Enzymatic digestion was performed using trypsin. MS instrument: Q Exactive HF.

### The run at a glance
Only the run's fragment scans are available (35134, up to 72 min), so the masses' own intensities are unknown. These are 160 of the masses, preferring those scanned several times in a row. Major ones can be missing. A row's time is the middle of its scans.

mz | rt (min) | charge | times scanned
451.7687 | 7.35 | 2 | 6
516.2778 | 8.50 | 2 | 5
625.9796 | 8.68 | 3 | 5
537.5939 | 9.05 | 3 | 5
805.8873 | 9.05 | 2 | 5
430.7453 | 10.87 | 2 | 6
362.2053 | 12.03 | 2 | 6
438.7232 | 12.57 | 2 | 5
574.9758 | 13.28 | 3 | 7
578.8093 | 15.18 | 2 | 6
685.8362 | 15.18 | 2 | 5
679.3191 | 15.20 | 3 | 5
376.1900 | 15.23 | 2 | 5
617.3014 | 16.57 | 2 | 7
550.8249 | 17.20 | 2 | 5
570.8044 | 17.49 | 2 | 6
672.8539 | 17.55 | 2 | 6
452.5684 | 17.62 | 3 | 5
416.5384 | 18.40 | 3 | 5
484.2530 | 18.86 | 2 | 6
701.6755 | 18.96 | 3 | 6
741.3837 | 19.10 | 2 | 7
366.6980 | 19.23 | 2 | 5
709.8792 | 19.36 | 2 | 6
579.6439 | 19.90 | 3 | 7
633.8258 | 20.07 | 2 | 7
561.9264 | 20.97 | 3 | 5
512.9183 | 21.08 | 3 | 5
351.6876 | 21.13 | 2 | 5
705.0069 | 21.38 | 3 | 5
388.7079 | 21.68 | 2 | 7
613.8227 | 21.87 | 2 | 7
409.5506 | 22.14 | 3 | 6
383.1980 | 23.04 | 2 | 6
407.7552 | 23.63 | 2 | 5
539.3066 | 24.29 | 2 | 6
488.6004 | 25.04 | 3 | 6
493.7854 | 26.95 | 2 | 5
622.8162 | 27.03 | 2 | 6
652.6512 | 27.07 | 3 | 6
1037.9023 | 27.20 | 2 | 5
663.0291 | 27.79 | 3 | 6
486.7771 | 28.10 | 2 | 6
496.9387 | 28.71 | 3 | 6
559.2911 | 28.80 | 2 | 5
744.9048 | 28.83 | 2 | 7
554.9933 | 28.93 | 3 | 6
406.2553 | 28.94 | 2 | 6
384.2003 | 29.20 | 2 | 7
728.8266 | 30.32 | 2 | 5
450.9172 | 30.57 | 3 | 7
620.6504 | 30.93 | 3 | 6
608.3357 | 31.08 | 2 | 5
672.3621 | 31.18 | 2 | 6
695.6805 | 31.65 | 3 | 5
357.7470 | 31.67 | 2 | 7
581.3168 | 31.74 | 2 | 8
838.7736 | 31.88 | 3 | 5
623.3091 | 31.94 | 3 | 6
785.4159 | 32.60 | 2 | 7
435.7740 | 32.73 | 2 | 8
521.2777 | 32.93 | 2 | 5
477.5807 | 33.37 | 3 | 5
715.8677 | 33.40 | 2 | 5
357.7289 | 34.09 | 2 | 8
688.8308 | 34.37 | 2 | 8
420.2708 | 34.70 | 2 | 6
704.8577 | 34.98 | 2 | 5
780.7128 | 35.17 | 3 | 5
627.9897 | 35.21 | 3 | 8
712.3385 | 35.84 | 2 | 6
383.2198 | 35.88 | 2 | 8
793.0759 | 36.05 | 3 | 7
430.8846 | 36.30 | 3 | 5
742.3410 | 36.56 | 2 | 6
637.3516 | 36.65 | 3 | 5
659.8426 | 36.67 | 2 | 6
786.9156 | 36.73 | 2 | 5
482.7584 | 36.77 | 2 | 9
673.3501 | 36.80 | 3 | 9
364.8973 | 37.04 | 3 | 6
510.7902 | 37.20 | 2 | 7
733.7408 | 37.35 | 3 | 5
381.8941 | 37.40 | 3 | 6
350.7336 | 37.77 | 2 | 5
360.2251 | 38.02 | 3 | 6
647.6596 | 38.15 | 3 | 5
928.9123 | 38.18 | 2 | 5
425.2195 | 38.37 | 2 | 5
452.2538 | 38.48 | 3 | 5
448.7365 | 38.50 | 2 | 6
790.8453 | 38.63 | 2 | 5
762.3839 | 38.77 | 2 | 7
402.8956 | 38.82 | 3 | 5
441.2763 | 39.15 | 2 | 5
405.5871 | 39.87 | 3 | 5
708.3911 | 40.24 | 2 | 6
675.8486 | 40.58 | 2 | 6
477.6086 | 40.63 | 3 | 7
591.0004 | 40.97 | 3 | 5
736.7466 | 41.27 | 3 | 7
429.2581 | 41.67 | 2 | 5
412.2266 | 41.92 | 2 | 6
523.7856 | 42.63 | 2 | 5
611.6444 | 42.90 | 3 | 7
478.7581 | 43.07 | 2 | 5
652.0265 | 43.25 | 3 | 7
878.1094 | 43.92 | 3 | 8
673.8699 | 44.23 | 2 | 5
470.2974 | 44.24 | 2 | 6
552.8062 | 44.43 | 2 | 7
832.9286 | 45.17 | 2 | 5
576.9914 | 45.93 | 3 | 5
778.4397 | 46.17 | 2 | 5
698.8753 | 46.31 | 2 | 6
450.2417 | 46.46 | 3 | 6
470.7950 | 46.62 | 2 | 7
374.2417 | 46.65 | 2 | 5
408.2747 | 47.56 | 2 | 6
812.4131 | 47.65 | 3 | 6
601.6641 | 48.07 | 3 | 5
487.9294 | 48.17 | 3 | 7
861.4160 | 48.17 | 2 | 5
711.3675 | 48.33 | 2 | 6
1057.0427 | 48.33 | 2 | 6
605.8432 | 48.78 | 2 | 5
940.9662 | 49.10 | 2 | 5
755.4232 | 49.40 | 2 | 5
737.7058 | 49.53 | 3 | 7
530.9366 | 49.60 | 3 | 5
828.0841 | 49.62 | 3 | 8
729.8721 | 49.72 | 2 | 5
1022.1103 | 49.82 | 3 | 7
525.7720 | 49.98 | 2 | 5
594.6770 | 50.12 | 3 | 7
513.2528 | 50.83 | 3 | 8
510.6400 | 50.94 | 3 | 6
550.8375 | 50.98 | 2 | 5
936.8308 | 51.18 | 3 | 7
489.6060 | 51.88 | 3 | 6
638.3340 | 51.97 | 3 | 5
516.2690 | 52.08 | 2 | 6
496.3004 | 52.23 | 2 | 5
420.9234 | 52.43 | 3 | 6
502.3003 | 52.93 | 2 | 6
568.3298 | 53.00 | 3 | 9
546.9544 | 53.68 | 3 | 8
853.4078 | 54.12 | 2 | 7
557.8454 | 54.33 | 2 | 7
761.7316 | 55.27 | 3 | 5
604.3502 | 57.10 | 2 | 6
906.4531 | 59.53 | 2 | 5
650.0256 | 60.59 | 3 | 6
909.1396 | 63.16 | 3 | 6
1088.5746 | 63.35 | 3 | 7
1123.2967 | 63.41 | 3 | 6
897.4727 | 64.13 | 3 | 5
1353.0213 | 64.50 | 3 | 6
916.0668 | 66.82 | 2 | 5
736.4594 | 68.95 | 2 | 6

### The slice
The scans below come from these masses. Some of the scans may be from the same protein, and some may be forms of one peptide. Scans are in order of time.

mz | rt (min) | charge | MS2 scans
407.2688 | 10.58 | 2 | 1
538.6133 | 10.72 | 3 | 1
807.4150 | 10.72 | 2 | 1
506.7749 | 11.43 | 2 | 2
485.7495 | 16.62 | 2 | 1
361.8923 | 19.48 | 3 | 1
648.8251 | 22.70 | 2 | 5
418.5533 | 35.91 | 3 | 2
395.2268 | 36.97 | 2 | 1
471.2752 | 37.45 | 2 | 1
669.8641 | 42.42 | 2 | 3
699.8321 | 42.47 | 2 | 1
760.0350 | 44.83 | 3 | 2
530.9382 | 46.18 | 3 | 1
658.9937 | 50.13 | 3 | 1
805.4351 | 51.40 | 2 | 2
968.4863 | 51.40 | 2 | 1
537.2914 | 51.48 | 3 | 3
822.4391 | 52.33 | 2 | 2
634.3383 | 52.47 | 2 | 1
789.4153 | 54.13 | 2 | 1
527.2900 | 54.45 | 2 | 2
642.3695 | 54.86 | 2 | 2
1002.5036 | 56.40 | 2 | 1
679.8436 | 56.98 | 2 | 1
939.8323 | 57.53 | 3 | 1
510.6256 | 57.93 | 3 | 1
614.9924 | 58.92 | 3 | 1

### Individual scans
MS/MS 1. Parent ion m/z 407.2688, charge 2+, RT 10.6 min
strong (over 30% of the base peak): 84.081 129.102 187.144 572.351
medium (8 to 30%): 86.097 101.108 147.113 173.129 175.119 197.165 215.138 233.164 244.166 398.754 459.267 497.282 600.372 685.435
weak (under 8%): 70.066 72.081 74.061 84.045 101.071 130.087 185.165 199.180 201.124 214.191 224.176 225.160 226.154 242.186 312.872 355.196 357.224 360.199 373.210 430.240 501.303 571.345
Putative peptide: KIIVQGR
Estimated confidence: 0.98
Peaks accounted for:
72.081	imm(V)
84.045	imm(Q-NH3)
84.081	imm(K-NH3)
86.097	imm(L/I)
101.071	imm(Q)
101.108	a1
175.119	y1
214.191	a2
224.176	b2-H2O
225.160	b2-NH3
242.186	b2
360.199	y3
398.754	p-NH3^2
459.267	y4
572.351	y5
685.435	y6

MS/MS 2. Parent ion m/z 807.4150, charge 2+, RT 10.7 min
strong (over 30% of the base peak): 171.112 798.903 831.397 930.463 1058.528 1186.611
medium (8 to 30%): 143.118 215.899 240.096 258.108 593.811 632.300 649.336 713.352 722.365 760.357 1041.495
Putative peptide: AVEQKQVAQQEAER
Estimated confidence: 0.99
Peaks accounted for:
143.118	a2
171.112	b2
240.096	internal EQ-H2O
258.108	internal EQ
593.811	y10^2
632.300	y5
649.336	y11-NH3^2
713.352	y12-H2O^2
722.365	y12^2
760.357	y6
798.903	p-NH3^2
831.397	y7
930.463	y8
1041.495	y9-NH3
1058.528	y9
1186.611	y10

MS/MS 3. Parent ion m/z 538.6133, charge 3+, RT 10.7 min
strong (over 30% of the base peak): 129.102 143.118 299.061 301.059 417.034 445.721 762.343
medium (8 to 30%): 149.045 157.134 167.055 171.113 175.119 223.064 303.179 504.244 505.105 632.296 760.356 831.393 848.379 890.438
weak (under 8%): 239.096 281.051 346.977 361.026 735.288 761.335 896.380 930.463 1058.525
Same neutral mass as scan 2, in a different charge state and at about the same time. Recurring here: that scan's b2, y5, y6, y7, y8 and y9.
Putative peptide: AVEQKQVAQQEAER
Estimated confidence: 0.99
Peaks accounted for:
143.118	a2
171.113	b2
175.119	y1
504.244	y4
632.296	y5
760.356	y6
831.393	y7
930.463	y8
1058.525	y9

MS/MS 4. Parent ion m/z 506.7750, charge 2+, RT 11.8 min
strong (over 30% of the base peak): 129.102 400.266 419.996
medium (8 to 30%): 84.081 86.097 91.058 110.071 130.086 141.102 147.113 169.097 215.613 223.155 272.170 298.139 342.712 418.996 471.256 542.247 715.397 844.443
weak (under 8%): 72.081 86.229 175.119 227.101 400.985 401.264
Putative peptide: APEVTDPKR
Estimated confidence: 0.98
Peaks accounted for:
72.081	imm(V)
84.081	imm(K-NH3)
141.102	a2
169.097	b2
175.119	y1
298.139	b3
400.266	y3
471.256	y8^2
542.247	internal PEVTD
844.443	y7

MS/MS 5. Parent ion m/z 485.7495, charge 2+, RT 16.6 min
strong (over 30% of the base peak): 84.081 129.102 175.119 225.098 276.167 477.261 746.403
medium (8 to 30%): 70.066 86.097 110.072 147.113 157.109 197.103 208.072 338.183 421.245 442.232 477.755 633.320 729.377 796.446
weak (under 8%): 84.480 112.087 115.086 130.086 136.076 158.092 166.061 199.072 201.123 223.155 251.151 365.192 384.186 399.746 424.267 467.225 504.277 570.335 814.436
Putative peptide: SHLEIDTR
Estimated confidence: 0.99
Peaks accounted for:
86.097	imm(L/I)
110.072	imm(H)
112.087	imm(R-NH3)
157.109	y1-H2O
158.092	y1-NH3
175.119	y1
197.103	a2
223.155	internal HL-CO
225.098	b2
251.151	internal HL
276.167	y2
338.183	b3
365.192	y6-NH3^2
442.232	y7^2
467.225	b4
504.277	y4
633.320	y5
729.377	y6-NH3
746.403	y6

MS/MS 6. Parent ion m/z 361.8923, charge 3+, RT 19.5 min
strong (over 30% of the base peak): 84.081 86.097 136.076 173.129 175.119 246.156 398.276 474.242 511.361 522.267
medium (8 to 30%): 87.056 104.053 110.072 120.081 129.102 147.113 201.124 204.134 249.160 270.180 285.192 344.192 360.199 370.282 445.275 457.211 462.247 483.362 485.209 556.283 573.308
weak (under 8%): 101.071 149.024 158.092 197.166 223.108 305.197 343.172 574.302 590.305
Putative peptide: KGVLIVNNAR
Estimated confidence: 0.99
Peaks accounted for:
84.081	imm(K-NH3)
86.097	imm(L/I)
87.056	imm(N)
158.092	y1-NH3
175.119	y1
246.156	y2
270.180	internal GVL
285.192	b3
343.172	y3-NH3
360.199	y3
370.282	a4
398.276	b4
457.211	y4-NH3
474.242	y4
483.362	a5
511.361	b5
556.283	y5-NH3
573.308	y5

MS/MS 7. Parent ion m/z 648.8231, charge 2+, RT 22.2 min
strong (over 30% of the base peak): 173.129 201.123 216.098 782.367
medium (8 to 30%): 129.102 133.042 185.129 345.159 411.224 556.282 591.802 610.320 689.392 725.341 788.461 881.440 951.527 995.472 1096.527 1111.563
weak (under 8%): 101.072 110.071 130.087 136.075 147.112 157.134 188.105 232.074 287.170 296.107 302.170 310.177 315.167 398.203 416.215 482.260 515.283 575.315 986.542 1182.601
Putative peptide: TVTNVGDGAATYK
Estimated confidence: 0.99
Peaks accounted for:
129.102	y1-H2O
130.087	y1-NH3
136.075	imm(Y)
147.112	y1
173.129	a2
188.105	internal TN-CO
201.123	b2
216.098	internal TN
302.170	b3
310.177	y2
315.167	internal VTN
398.203	b4-H2O
411.224	y3
416.215	b4
482.260	y4
515.283	b5
610.320	y6
725.341	y7
782.367	y8
881.440	y9
995.472	y10
1096.527	y11
Apparently also in the isolation window: IAC(cam)YVTVRGEK/2 at m/z 648.34, with b2 185.129, b3 345.159, y6 689.392, y7 788.461, y8 951.527, y9 1111.563, y10 1182.601

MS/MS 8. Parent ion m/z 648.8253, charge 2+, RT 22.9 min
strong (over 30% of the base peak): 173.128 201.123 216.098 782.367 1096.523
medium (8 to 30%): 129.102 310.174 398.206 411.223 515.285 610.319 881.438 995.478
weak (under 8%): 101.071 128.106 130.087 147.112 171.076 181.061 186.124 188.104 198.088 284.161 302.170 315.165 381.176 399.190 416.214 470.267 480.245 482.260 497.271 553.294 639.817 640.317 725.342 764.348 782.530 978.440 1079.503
Same precursor as scan 7. Recurring here: that scan's y3, y4, y6, y7, y8, y9, y10 and y11.
Putative peptide: TVTNVGDGAATYK
Estimated confidence: 0.99
Peaks accounted for:
129.102	y1-H2O
130.087	y1-NH3
147.112	y1
173.128	a2
188.104	internal TN-CO
198.088	internal TN-H2O
201.123	b2
216.098	internal TN
284.161	b3-H2O
302.170	b3
310.174	y2
315.165	internal VTN
398.206	b4-H2O
399.190	b4-NH3
411.223	y3
416.214	b4
482.260	y4
497.271	b5-H2O
515.285	b5
553.294	y5
610.319	y6
639.817	p-H2O^2
640.317	p-NH3^2
725.342	y7
764.348	y8-H2O
782.367	y8
881.438	y9
995.478	y10
1079.503	y11-NH3
1096.523	y11

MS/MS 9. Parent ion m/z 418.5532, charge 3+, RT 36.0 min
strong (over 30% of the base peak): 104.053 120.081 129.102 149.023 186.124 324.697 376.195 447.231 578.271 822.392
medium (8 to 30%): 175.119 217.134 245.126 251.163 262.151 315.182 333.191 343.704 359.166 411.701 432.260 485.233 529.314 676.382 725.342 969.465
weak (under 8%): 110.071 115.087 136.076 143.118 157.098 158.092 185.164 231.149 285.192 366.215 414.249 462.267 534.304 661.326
Putative peptide: VGKFPFMANSR
Estimated confidence: 0.99
Peaks accounted for:
104.053	imm(M)
120.081	imm(F)
129.102	a2
157.098	b2
158.092	y1-NH3
175.119	y1
186.124	internal GK
245.126	y2-NH3
262.151	y2
285.192	b3
333.191	internal GKF
359.166	y3-NH3
376.195	y3
411.701	y7^2
414.249	b4-H2O
432.260	b4
447.231	y4
485.233	y8^2
529.314	b5
578.271	y5
676.382	b6
725.342	y6
822.392	y7
969.465	y8

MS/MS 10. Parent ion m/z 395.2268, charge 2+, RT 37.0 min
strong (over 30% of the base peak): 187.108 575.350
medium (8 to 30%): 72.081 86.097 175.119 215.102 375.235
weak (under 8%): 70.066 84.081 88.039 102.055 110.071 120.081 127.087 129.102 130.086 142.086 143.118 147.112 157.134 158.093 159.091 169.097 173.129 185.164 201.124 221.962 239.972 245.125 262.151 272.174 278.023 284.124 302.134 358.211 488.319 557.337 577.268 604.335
Putative peptide: SVDLLSR
Estimated confidence: 0.40
Runners-up: DVISISR - 0.35; VDTVLSR - 0.15
More than one sequence is compatible with the scan.
Peaks accounted for under the best match:
72.081	imm(V)
86.097	imm(L/I)
88.039	imm(D)
158.093	y1-NH3
169.097	b2-H2O
173.129	internal LS-CO
175.119	y1
187.108	b2
201.124	internal LS
215.102	internal VD
245.125	y2-NH3
262.151	y2
284.124	b3-H2O
302.134	b3
358.211	y3-NH3
375.235	y3
488.319	y4

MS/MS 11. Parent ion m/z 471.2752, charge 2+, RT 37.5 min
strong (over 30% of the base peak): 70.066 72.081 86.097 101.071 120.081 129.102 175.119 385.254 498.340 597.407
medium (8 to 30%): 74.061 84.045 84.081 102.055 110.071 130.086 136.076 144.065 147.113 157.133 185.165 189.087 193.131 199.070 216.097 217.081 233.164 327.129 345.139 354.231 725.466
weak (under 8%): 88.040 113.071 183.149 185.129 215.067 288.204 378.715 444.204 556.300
Putative peptide: unknown

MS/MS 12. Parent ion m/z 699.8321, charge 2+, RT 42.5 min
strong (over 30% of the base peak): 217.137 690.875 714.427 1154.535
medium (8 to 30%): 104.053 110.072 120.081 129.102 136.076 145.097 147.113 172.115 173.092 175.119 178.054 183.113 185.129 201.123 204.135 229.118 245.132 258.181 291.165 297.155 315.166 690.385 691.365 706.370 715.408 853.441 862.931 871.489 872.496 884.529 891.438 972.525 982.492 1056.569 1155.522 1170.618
Putative peptide: MLGDEYGTASNIK
Estimated confidence: 0.90
Peaks accounted for:
104.053	imm(M)
129.102	y1-H2O
136.076	imm(Y)
147.113	y1
217.137	a2
245.132	b2
297.155	internal SNI-H2O
315.166	internal SNI
690.385	y7
853.441	y8
982.492	y9
1154.535	y11

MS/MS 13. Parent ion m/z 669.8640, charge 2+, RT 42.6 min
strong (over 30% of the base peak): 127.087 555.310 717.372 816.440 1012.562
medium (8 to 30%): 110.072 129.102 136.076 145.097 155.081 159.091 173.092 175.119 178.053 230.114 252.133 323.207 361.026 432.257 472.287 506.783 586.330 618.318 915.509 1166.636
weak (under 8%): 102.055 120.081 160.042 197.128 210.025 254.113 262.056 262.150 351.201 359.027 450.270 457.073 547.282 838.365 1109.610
Putative peptide: TAGPPVVMNPISR
Estimated confidence: 0.99
Peaks accounted for:
145.097	a2
155.081	b2-H2O
173.092	b2
175.119	y1
197.128	internal PV
230.114	b3
252.133	internal GPP
262.150	y2
351.201	internal GPPV
472.287	y4
506.783	y9^2
555.310	y10^2
586.330	y5
717.372	y6
816.440	y7
915.509	y8
1012.562	y9
1109.610	y10
1166.636	y11

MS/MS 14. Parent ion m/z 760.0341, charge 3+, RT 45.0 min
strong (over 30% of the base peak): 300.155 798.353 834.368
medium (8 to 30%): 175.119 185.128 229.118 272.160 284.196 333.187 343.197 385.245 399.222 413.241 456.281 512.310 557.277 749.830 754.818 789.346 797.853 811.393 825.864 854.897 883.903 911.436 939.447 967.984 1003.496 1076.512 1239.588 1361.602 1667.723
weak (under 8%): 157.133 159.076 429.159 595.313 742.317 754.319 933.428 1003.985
Putative peptide: LDALVVPSEDYHQSEYVSAR
Estimated confidence: 0.99
Peaks accounted for:
157.133	internal AL-CO
159.076	internal SA
175.119	y1
185.128	internal AL
229.118	b2
272.160	a3
284.196	internal ALV
300.155	b3
333.187	y3
385.245	a4
399.222	internal DALV
413.241	b4
429.159	internal PSED
512.310	b5
595.313	y5
742.317	y12^2
811.393	y7
825.864	y14-NH3^2
834.368	y14^2
883.903	y15^2
933.428	y16^2
939.447	y8
1076.512	y9
1239.588	y10
1667.723	y14

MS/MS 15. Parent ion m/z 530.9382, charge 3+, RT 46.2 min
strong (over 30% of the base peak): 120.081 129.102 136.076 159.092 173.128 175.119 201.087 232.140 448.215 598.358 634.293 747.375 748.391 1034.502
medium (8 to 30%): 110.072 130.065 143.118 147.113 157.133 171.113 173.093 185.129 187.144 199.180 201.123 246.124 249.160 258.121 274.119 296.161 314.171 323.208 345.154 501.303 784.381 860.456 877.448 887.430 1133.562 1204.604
Putative peptide: unidentified

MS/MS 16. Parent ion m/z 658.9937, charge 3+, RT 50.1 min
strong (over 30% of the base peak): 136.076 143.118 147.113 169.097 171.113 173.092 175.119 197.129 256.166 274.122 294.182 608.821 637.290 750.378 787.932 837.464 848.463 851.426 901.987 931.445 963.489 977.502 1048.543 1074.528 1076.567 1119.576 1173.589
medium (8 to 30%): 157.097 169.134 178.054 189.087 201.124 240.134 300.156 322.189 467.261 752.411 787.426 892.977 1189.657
Putative peptide: IC(cam)AEAEKVFNQDLYFK
Estimated confidence: 0.90
Peaks accounted for:
136.076	imm(Y)
147.113	y1
274.122	b2
294.182	y2
637.290	b11-NH3^2
851.426	y14^2
931.445	y15^2
1074.528	y8
1173.589	y9
Apparently also in the isolation window: VPAANLIGEEFR/2 at m/z 658.36, with y1 175.119, b2 197.129, y2 322.189, y6 750.378, y8 977.502, y9 1048.543, y10 1119.576

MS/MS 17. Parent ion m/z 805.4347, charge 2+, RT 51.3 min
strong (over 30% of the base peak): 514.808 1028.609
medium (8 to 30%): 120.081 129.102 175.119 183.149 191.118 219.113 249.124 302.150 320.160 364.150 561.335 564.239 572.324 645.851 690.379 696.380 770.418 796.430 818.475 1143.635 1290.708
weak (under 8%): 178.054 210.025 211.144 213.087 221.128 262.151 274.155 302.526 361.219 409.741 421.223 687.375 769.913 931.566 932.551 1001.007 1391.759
Putative peptide: AFTFDPIKESIVSR
Estimated confidence: 0.99
Peaks accounted for:
120.081	imm(F)
175.119	y1
183.149	internal PI-CO
191.118	a2
211.144	internal PI
213.087	internal DP
219.113	b2
221.128	internal FT-CO
249.124	internal FT
262.151	y2
302.150	b3-H2O
320.160	b3
361.219	y3
364.150	internal TFD
409.741	y7^2
514.808	y9^2
561.335	y5
564.239	b5-H2O
572.324	y10^2
645.851	y11^2
687.375	y12-H2O^2
690.379	y6
696.380	y12^2
769.913	y13^2
770.418	y13^2+i
796.430	p-H2O^2
818.475	y7
931.566	y8
1028.609	y9
1143.635	y10
1290.708	y11
1391.759	y12

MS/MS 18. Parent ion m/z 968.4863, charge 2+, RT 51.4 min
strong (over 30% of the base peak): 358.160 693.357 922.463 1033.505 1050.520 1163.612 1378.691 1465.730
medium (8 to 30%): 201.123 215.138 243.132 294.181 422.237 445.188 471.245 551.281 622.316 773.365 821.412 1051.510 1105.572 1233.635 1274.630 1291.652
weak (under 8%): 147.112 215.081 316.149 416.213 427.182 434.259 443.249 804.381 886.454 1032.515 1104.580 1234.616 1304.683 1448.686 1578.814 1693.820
Putative peptide: unassigned

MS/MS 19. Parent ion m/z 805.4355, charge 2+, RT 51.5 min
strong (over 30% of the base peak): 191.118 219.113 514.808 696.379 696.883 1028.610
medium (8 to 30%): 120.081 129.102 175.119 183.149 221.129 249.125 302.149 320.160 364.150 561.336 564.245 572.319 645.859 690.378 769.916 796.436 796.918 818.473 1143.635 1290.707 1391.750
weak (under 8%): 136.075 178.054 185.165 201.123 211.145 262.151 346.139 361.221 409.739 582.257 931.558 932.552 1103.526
Same precursor as scan 17 and at about the same time. Recurring here: scan 17's y9^2, y10, y10^2, y11, y11^2, y12, y12^2 and y13^2.
Putative peptide: AFTFDPIKESIVSR
Estimated confidence: 0.99
Peaks accounted for:
120.081	imm(F)
175.119	y1
183.149	internal PI-CO
191.118	a2
201.123	internal SI
211.145	internal PI
219.113	b2
221.129	internal FT-CO
249.125	internal FT
262.151	y2
302.149	b3-H2O
320.160	b3
346.139	internal TFD-H2O
361.221	y3
364.150	internal TFD
409.739	y7^2
514.808	y9^2
561.336	y5
564.245	b5-H2O
572.319	y10^2
582.257	b5
645.859	y11^2
690.378	y6
696.379	y12^2
696.883	y12^2+i
769.916	y13^2
796.918	p-NH3^2
818.473	y7
931.558	y8
1028.610	y9
1143.635	y10
1290.707	y11
1391.750	y12

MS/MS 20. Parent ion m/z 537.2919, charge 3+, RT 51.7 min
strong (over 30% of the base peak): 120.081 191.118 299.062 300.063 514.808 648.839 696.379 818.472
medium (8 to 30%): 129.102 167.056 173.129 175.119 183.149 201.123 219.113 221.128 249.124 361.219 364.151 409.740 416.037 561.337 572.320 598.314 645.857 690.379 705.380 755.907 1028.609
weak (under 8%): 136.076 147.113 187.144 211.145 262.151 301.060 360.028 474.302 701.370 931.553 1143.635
The same neutral mass as scan 17, at another charge and at about the same time. Shared peaks include scan 17's y7^2, y8, y9, y9^2, y10, y10^2, y11^2 and y12^2.
Putative peptide: AFTFDPIKESIVSR
Estimated confidence: 0.99
Peaks accounted for:
120.081	imm(F)
173.129	internal SI-CO
175.119	y1
183.149	internal PI-CO
191.118	a2
201.123	internal SI
211.145	internal PI
219.113	b2
221.128	internal FT-CO
249.124	internal FT
262.151	y2
361.219	y3
364.151	internal TFD
409.740	y7^2
474.302	y4
514.808	y9^2
561.337	y5
572.320	y10^2
645.857	y11^2
690.379	y6
696.379	y12^2
818.472	y7
931.553	y8
1028.609	y9
1143.635	y10

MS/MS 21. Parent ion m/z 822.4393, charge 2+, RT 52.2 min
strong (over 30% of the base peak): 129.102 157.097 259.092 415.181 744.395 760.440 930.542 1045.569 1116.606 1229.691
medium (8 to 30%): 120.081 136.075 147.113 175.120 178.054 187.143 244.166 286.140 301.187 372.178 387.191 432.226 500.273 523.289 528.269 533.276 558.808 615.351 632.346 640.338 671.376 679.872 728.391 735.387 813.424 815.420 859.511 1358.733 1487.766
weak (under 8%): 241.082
Putative peptide: no reliable match

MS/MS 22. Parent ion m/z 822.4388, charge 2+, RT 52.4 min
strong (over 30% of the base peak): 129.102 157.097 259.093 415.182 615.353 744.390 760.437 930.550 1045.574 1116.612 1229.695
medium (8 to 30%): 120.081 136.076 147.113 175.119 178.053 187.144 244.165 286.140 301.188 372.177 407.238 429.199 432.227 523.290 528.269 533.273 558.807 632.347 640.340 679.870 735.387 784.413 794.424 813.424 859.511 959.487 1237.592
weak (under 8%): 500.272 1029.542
Putative peptide: unknown

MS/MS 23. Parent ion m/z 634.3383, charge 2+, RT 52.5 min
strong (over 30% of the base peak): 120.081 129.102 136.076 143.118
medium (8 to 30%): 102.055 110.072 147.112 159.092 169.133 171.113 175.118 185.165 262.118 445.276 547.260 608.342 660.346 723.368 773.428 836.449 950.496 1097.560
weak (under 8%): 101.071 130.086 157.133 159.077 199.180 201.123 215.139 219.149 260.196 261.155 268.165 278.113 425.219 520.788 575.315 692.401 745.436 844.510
Putative peptide: AVFNLDYGQLK
Estimated confidence: 0.99
Peaks accounted for:
101.071	imm(Q)
120.081	imm(F)
129.102	y1-H2O
130.086	y1-NH3
136.076	imm(Y)
143.118	a2
147.112	y1
171.113	b2
260.196	y2
262.118	internal FN
445.276	y4
608.342	y5
723.368	y6
836.449	y7
950.496	y8
1097.560	y9

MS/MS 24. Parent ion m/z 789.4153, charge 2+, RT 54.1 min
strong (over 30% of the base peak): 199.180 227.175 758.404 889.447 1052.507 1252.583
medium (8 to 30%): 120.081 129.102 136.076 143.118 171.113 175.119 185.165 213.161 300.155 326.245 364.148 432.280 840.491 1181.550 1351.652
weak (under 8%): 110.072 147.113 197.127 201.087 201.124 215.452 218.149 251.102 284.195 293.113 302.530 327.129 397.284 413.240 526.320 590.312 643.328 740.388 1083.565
Putative peptide: LLVAEFM(ox)PNDTLAK
Estimated confidence: 0.99
Peaks accounted for:
120.081	imm(F)
129.102	y1-H2O
143.118	internal VA-CO
147.113	y1
171.113	internal VA
185.165	internal LV-CO
199.180	a2
201.087	internal AE
201.124	y2-NH3
213.161	internal LV
218.149	y2
227.175	b2
284.195	internal LVA
300.155	internal VAE
326.245	b3
327.129	internal PND
397.284	b4
413.240	internal LVAE
432.280	y4
526.320	b5
740.388	y7-H2O
758.404	y7
1052.507	y9
1181.550	y10
1252.583	y11
1351.652	y12

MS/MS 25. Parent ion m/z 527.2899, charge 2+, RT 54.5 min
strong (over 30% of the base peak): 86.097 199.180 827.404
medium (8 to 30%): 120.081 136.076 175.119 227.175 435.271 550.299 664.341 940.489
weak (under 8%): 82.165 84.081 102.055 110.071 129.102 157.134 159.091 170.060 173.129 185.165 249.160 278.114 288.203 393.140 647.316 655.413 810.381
Putative peptide: LLYNDFLR
Estimated confidence: 0.99
Peaks accounted for:
86.097	imm(L/I)
120.081	imm(F)
136.076	imm(Y)
175.119	y1
199.180	a2
227.175	b2
278.114	internal YN
288.203	y2
393.140	internal YND
435.271	y3
550.299	y4
647.316	y5-NH3
664.341	y5
810.381	y6-NH3
827.404	y6
940.489	y7

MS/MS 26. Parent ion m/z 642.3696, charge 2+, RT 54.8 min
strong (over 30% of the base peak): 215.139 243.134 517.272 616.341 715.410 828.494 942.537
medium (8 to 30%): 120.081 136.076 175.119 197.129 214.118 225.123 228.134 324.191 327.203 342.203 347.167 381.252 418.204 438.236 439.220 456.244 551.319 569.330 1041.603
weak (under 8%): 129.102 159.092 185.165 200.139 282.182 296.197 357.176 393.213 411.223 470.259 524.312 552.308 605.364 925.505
Putative peptide: no confident match

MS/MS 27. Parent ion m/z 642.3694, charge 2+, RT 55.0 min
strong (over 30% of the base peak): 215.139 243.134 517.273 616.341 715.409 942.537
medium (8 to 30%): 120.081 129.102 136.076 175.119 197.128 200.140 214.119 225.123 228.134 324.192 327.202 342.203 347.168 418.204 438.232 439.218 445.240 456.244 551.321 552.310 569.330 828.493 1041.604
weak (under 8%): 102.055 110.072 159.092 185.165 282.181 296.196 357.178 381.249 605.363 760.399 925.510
Putative peptide: unidentified

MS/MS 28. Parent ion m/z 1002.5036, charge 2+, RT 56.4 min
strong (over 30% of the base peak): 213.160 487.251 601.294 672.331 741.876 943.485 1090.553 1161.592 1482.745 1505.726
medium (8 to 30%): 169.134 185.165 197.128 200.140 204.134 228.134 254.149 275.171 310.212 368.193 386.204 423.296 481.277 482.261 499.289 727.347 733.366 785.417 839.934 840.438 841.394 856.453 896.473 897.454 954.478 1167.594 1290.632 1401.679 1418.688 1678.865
Putative peptide: GTINLSQEAFSAIANPDAGK
Estimated confidence: 0.99
Peaks accounted for:
200.140	internal IN-CO
204.134	y2
228.134	internal IN
254.149	b3-H2O
275.171	y3
368.193	b4-H2O
386.204	b4
481.277	b5-H2O
482.261	b5-NH3
487.251	y5
499.289	b5
601.294	y6
672.331	y7
785.417	y8
856.453	y9
943.485	y10
1090.553	y11
1161.592	y12
1290.632	y13
1418.688	y14
1505.726	y15

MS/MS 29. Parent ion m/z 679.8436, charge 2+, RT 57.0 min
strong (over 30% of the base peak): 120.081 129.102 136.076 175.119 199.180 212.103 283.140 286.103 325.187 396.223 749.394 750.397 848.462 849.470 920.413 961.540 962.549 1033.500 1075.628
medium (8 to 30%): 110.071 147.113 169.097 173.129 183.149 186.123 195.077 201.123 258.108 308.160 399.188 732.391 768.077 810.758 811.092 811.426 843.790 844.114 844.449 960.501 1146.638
Putative peptide: (ac)-GDAIDLSGDGGVLK
Estimated confidence: 0.90
Peaks accounted for:
129.102	y1-H2O
147.113	y1
258.108	a3
286.103	b3
399.188	b4
732.391	y8
960.501	y10

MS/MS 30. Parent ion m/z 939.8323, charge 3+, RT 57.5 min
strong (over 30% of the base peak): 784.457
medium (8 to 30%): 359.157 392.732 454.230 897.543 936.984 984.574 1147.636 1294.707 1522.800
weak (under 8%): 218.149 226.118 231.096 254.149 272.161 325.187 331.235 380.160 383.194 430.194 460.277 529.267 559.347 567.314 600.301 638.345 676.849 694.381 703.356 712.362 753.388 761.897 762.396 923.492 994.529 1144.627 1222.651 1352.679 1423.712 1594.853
Putative peptide: AVTEQAATLTHVSNVFYSIPQVELAK via the M+1 peak
Estimated confidence: 0.99
Peaks accounted for:
218.149	y2
226.118	internal PQ
231.096	internal TE
254.149	b3-H2O
272.161	b3
325.187	internal PQV
331.235	y3
359.157	internal TEQ
383.194	b4-H2O
392.732	y7^2
430.194	internal TEQA
454.230	internal PQVE
460.277	y4
529.267	b5
559.347	y5
567.314	internal PQVEL
600.301	b6
703.356	b14-H2O^2
712.362	b14^2
753.388	b15-NH3^2
761.897	b15^2
762.396	b15^2+i
784.457	y7
897.543	y8
984.574	y9
1144.627	y21^2
1147.636	y10
1222.651	b12
1294.707	y11
1423.712	b14
1522.800	b15
1594.853	y14

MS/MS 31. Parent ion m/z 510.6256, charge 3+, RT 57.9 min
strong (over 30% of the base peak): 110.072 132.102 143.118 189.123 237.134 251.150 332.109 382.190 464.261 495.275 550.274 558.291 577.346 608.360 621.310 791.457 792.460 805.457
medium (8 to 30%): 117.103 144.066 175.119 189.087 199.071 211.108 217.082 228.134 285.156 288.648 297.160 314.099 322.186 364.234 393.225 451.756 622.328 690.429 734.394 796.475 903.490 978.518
Putative peptide: EARLPTKILWM(ox)R
Estimated confidence: 0.35
Runners-up: another sequence or form - 0.65
Peaks accounted for:
175.119	y1
621.310	y4
734.394	y5
796.475	b7
Apparently also in the isolation window: DTDILAAFR/2 at m/z 511.27, with b2 217.082, y2 322.186, b3 332.109, y3 393.225, y4 464.261, y5 577.346, y6 690.429, y7 805.457

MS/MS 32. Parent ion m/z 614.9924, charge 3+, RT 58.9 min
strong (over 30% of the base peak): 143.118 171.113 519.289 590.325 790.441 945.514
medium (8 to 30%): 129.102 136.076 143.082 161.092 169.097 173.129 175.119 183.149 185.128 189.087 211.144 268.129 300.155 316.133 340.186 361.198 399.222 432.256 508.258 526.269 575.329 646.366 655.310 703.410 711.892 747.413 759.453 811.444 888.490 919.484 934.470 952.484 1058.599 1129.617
Putative peptide: ATPLPM(ox)SPLESLASSAVR
Estimated confidence: 0.75
Runners-up: ATP(ox)LPMSPLESLASSAVR - 0.15
The site of the modification is ambiguous.
Peaks accounted for under the best match:
175.119	y1
340.186	internal PLE
432.256	y4
519.289	y5
590.325	y6
703.410	y7
790.441	y8
919.484	y9
1129.617	y11

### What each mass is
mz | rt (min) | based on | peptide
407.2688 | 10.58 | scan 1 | KIIVQGR
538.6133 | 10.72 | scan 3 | AVEQKQVAQQEAER
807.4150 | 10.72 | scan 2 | AVEQKQVAQQEAER
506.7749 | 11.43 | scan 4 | APEVTDPKR
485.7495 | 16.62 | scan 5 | SHLEIDTR
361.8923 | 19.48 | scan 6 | KGVLIVNNAR
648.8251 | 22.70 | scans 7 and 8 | TVTNVGDGAATYK
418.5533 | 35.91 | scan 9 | VGKFPFMANSR
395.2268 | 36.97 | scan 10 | SVDLLSR (only a guess)
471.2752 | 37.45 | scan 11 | not assigned
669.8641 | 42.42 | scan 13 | TAGPPVVMNPISR
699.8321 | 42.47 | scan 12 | MLGDEYGTASNIK
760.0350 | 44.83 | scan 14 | LDALVVPSEDYHQSEYVSAR
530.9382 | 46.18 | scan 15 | not assigned
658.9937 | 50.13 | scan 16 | IC(cam)AEAEKVFNQDLYFK
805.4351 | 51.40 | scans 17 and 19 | AFTFDPIKESIVSR
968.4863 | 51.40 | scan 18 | not assigned
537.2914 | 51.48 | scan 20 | AFTFDPIKESIVSR
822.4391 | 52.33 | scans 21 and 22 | not assigned
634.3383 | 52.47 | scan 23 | AVFNLDYGQLK
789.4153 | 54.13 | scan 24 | LLVAEFM(ox)PNDTLAK
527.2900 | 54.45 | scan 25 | LLYNDFLR
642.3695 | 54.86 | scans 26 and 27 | not assigned
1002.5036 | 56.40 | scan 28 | GTINLSQEAFSAIANPDAGK
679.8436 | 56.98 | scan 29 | (ac)-GDAIDLSGDGGVLK
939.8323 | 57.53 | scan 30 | AVTEQAATLTHVSNVFYSIPQVELAK via the M+1 peak
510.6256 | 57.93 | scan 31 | EARLPTKILWM(ox)R (only a guess)
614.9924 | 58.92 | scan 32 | ATPLPM(ox)SPLESLASSAVR (site uncertain)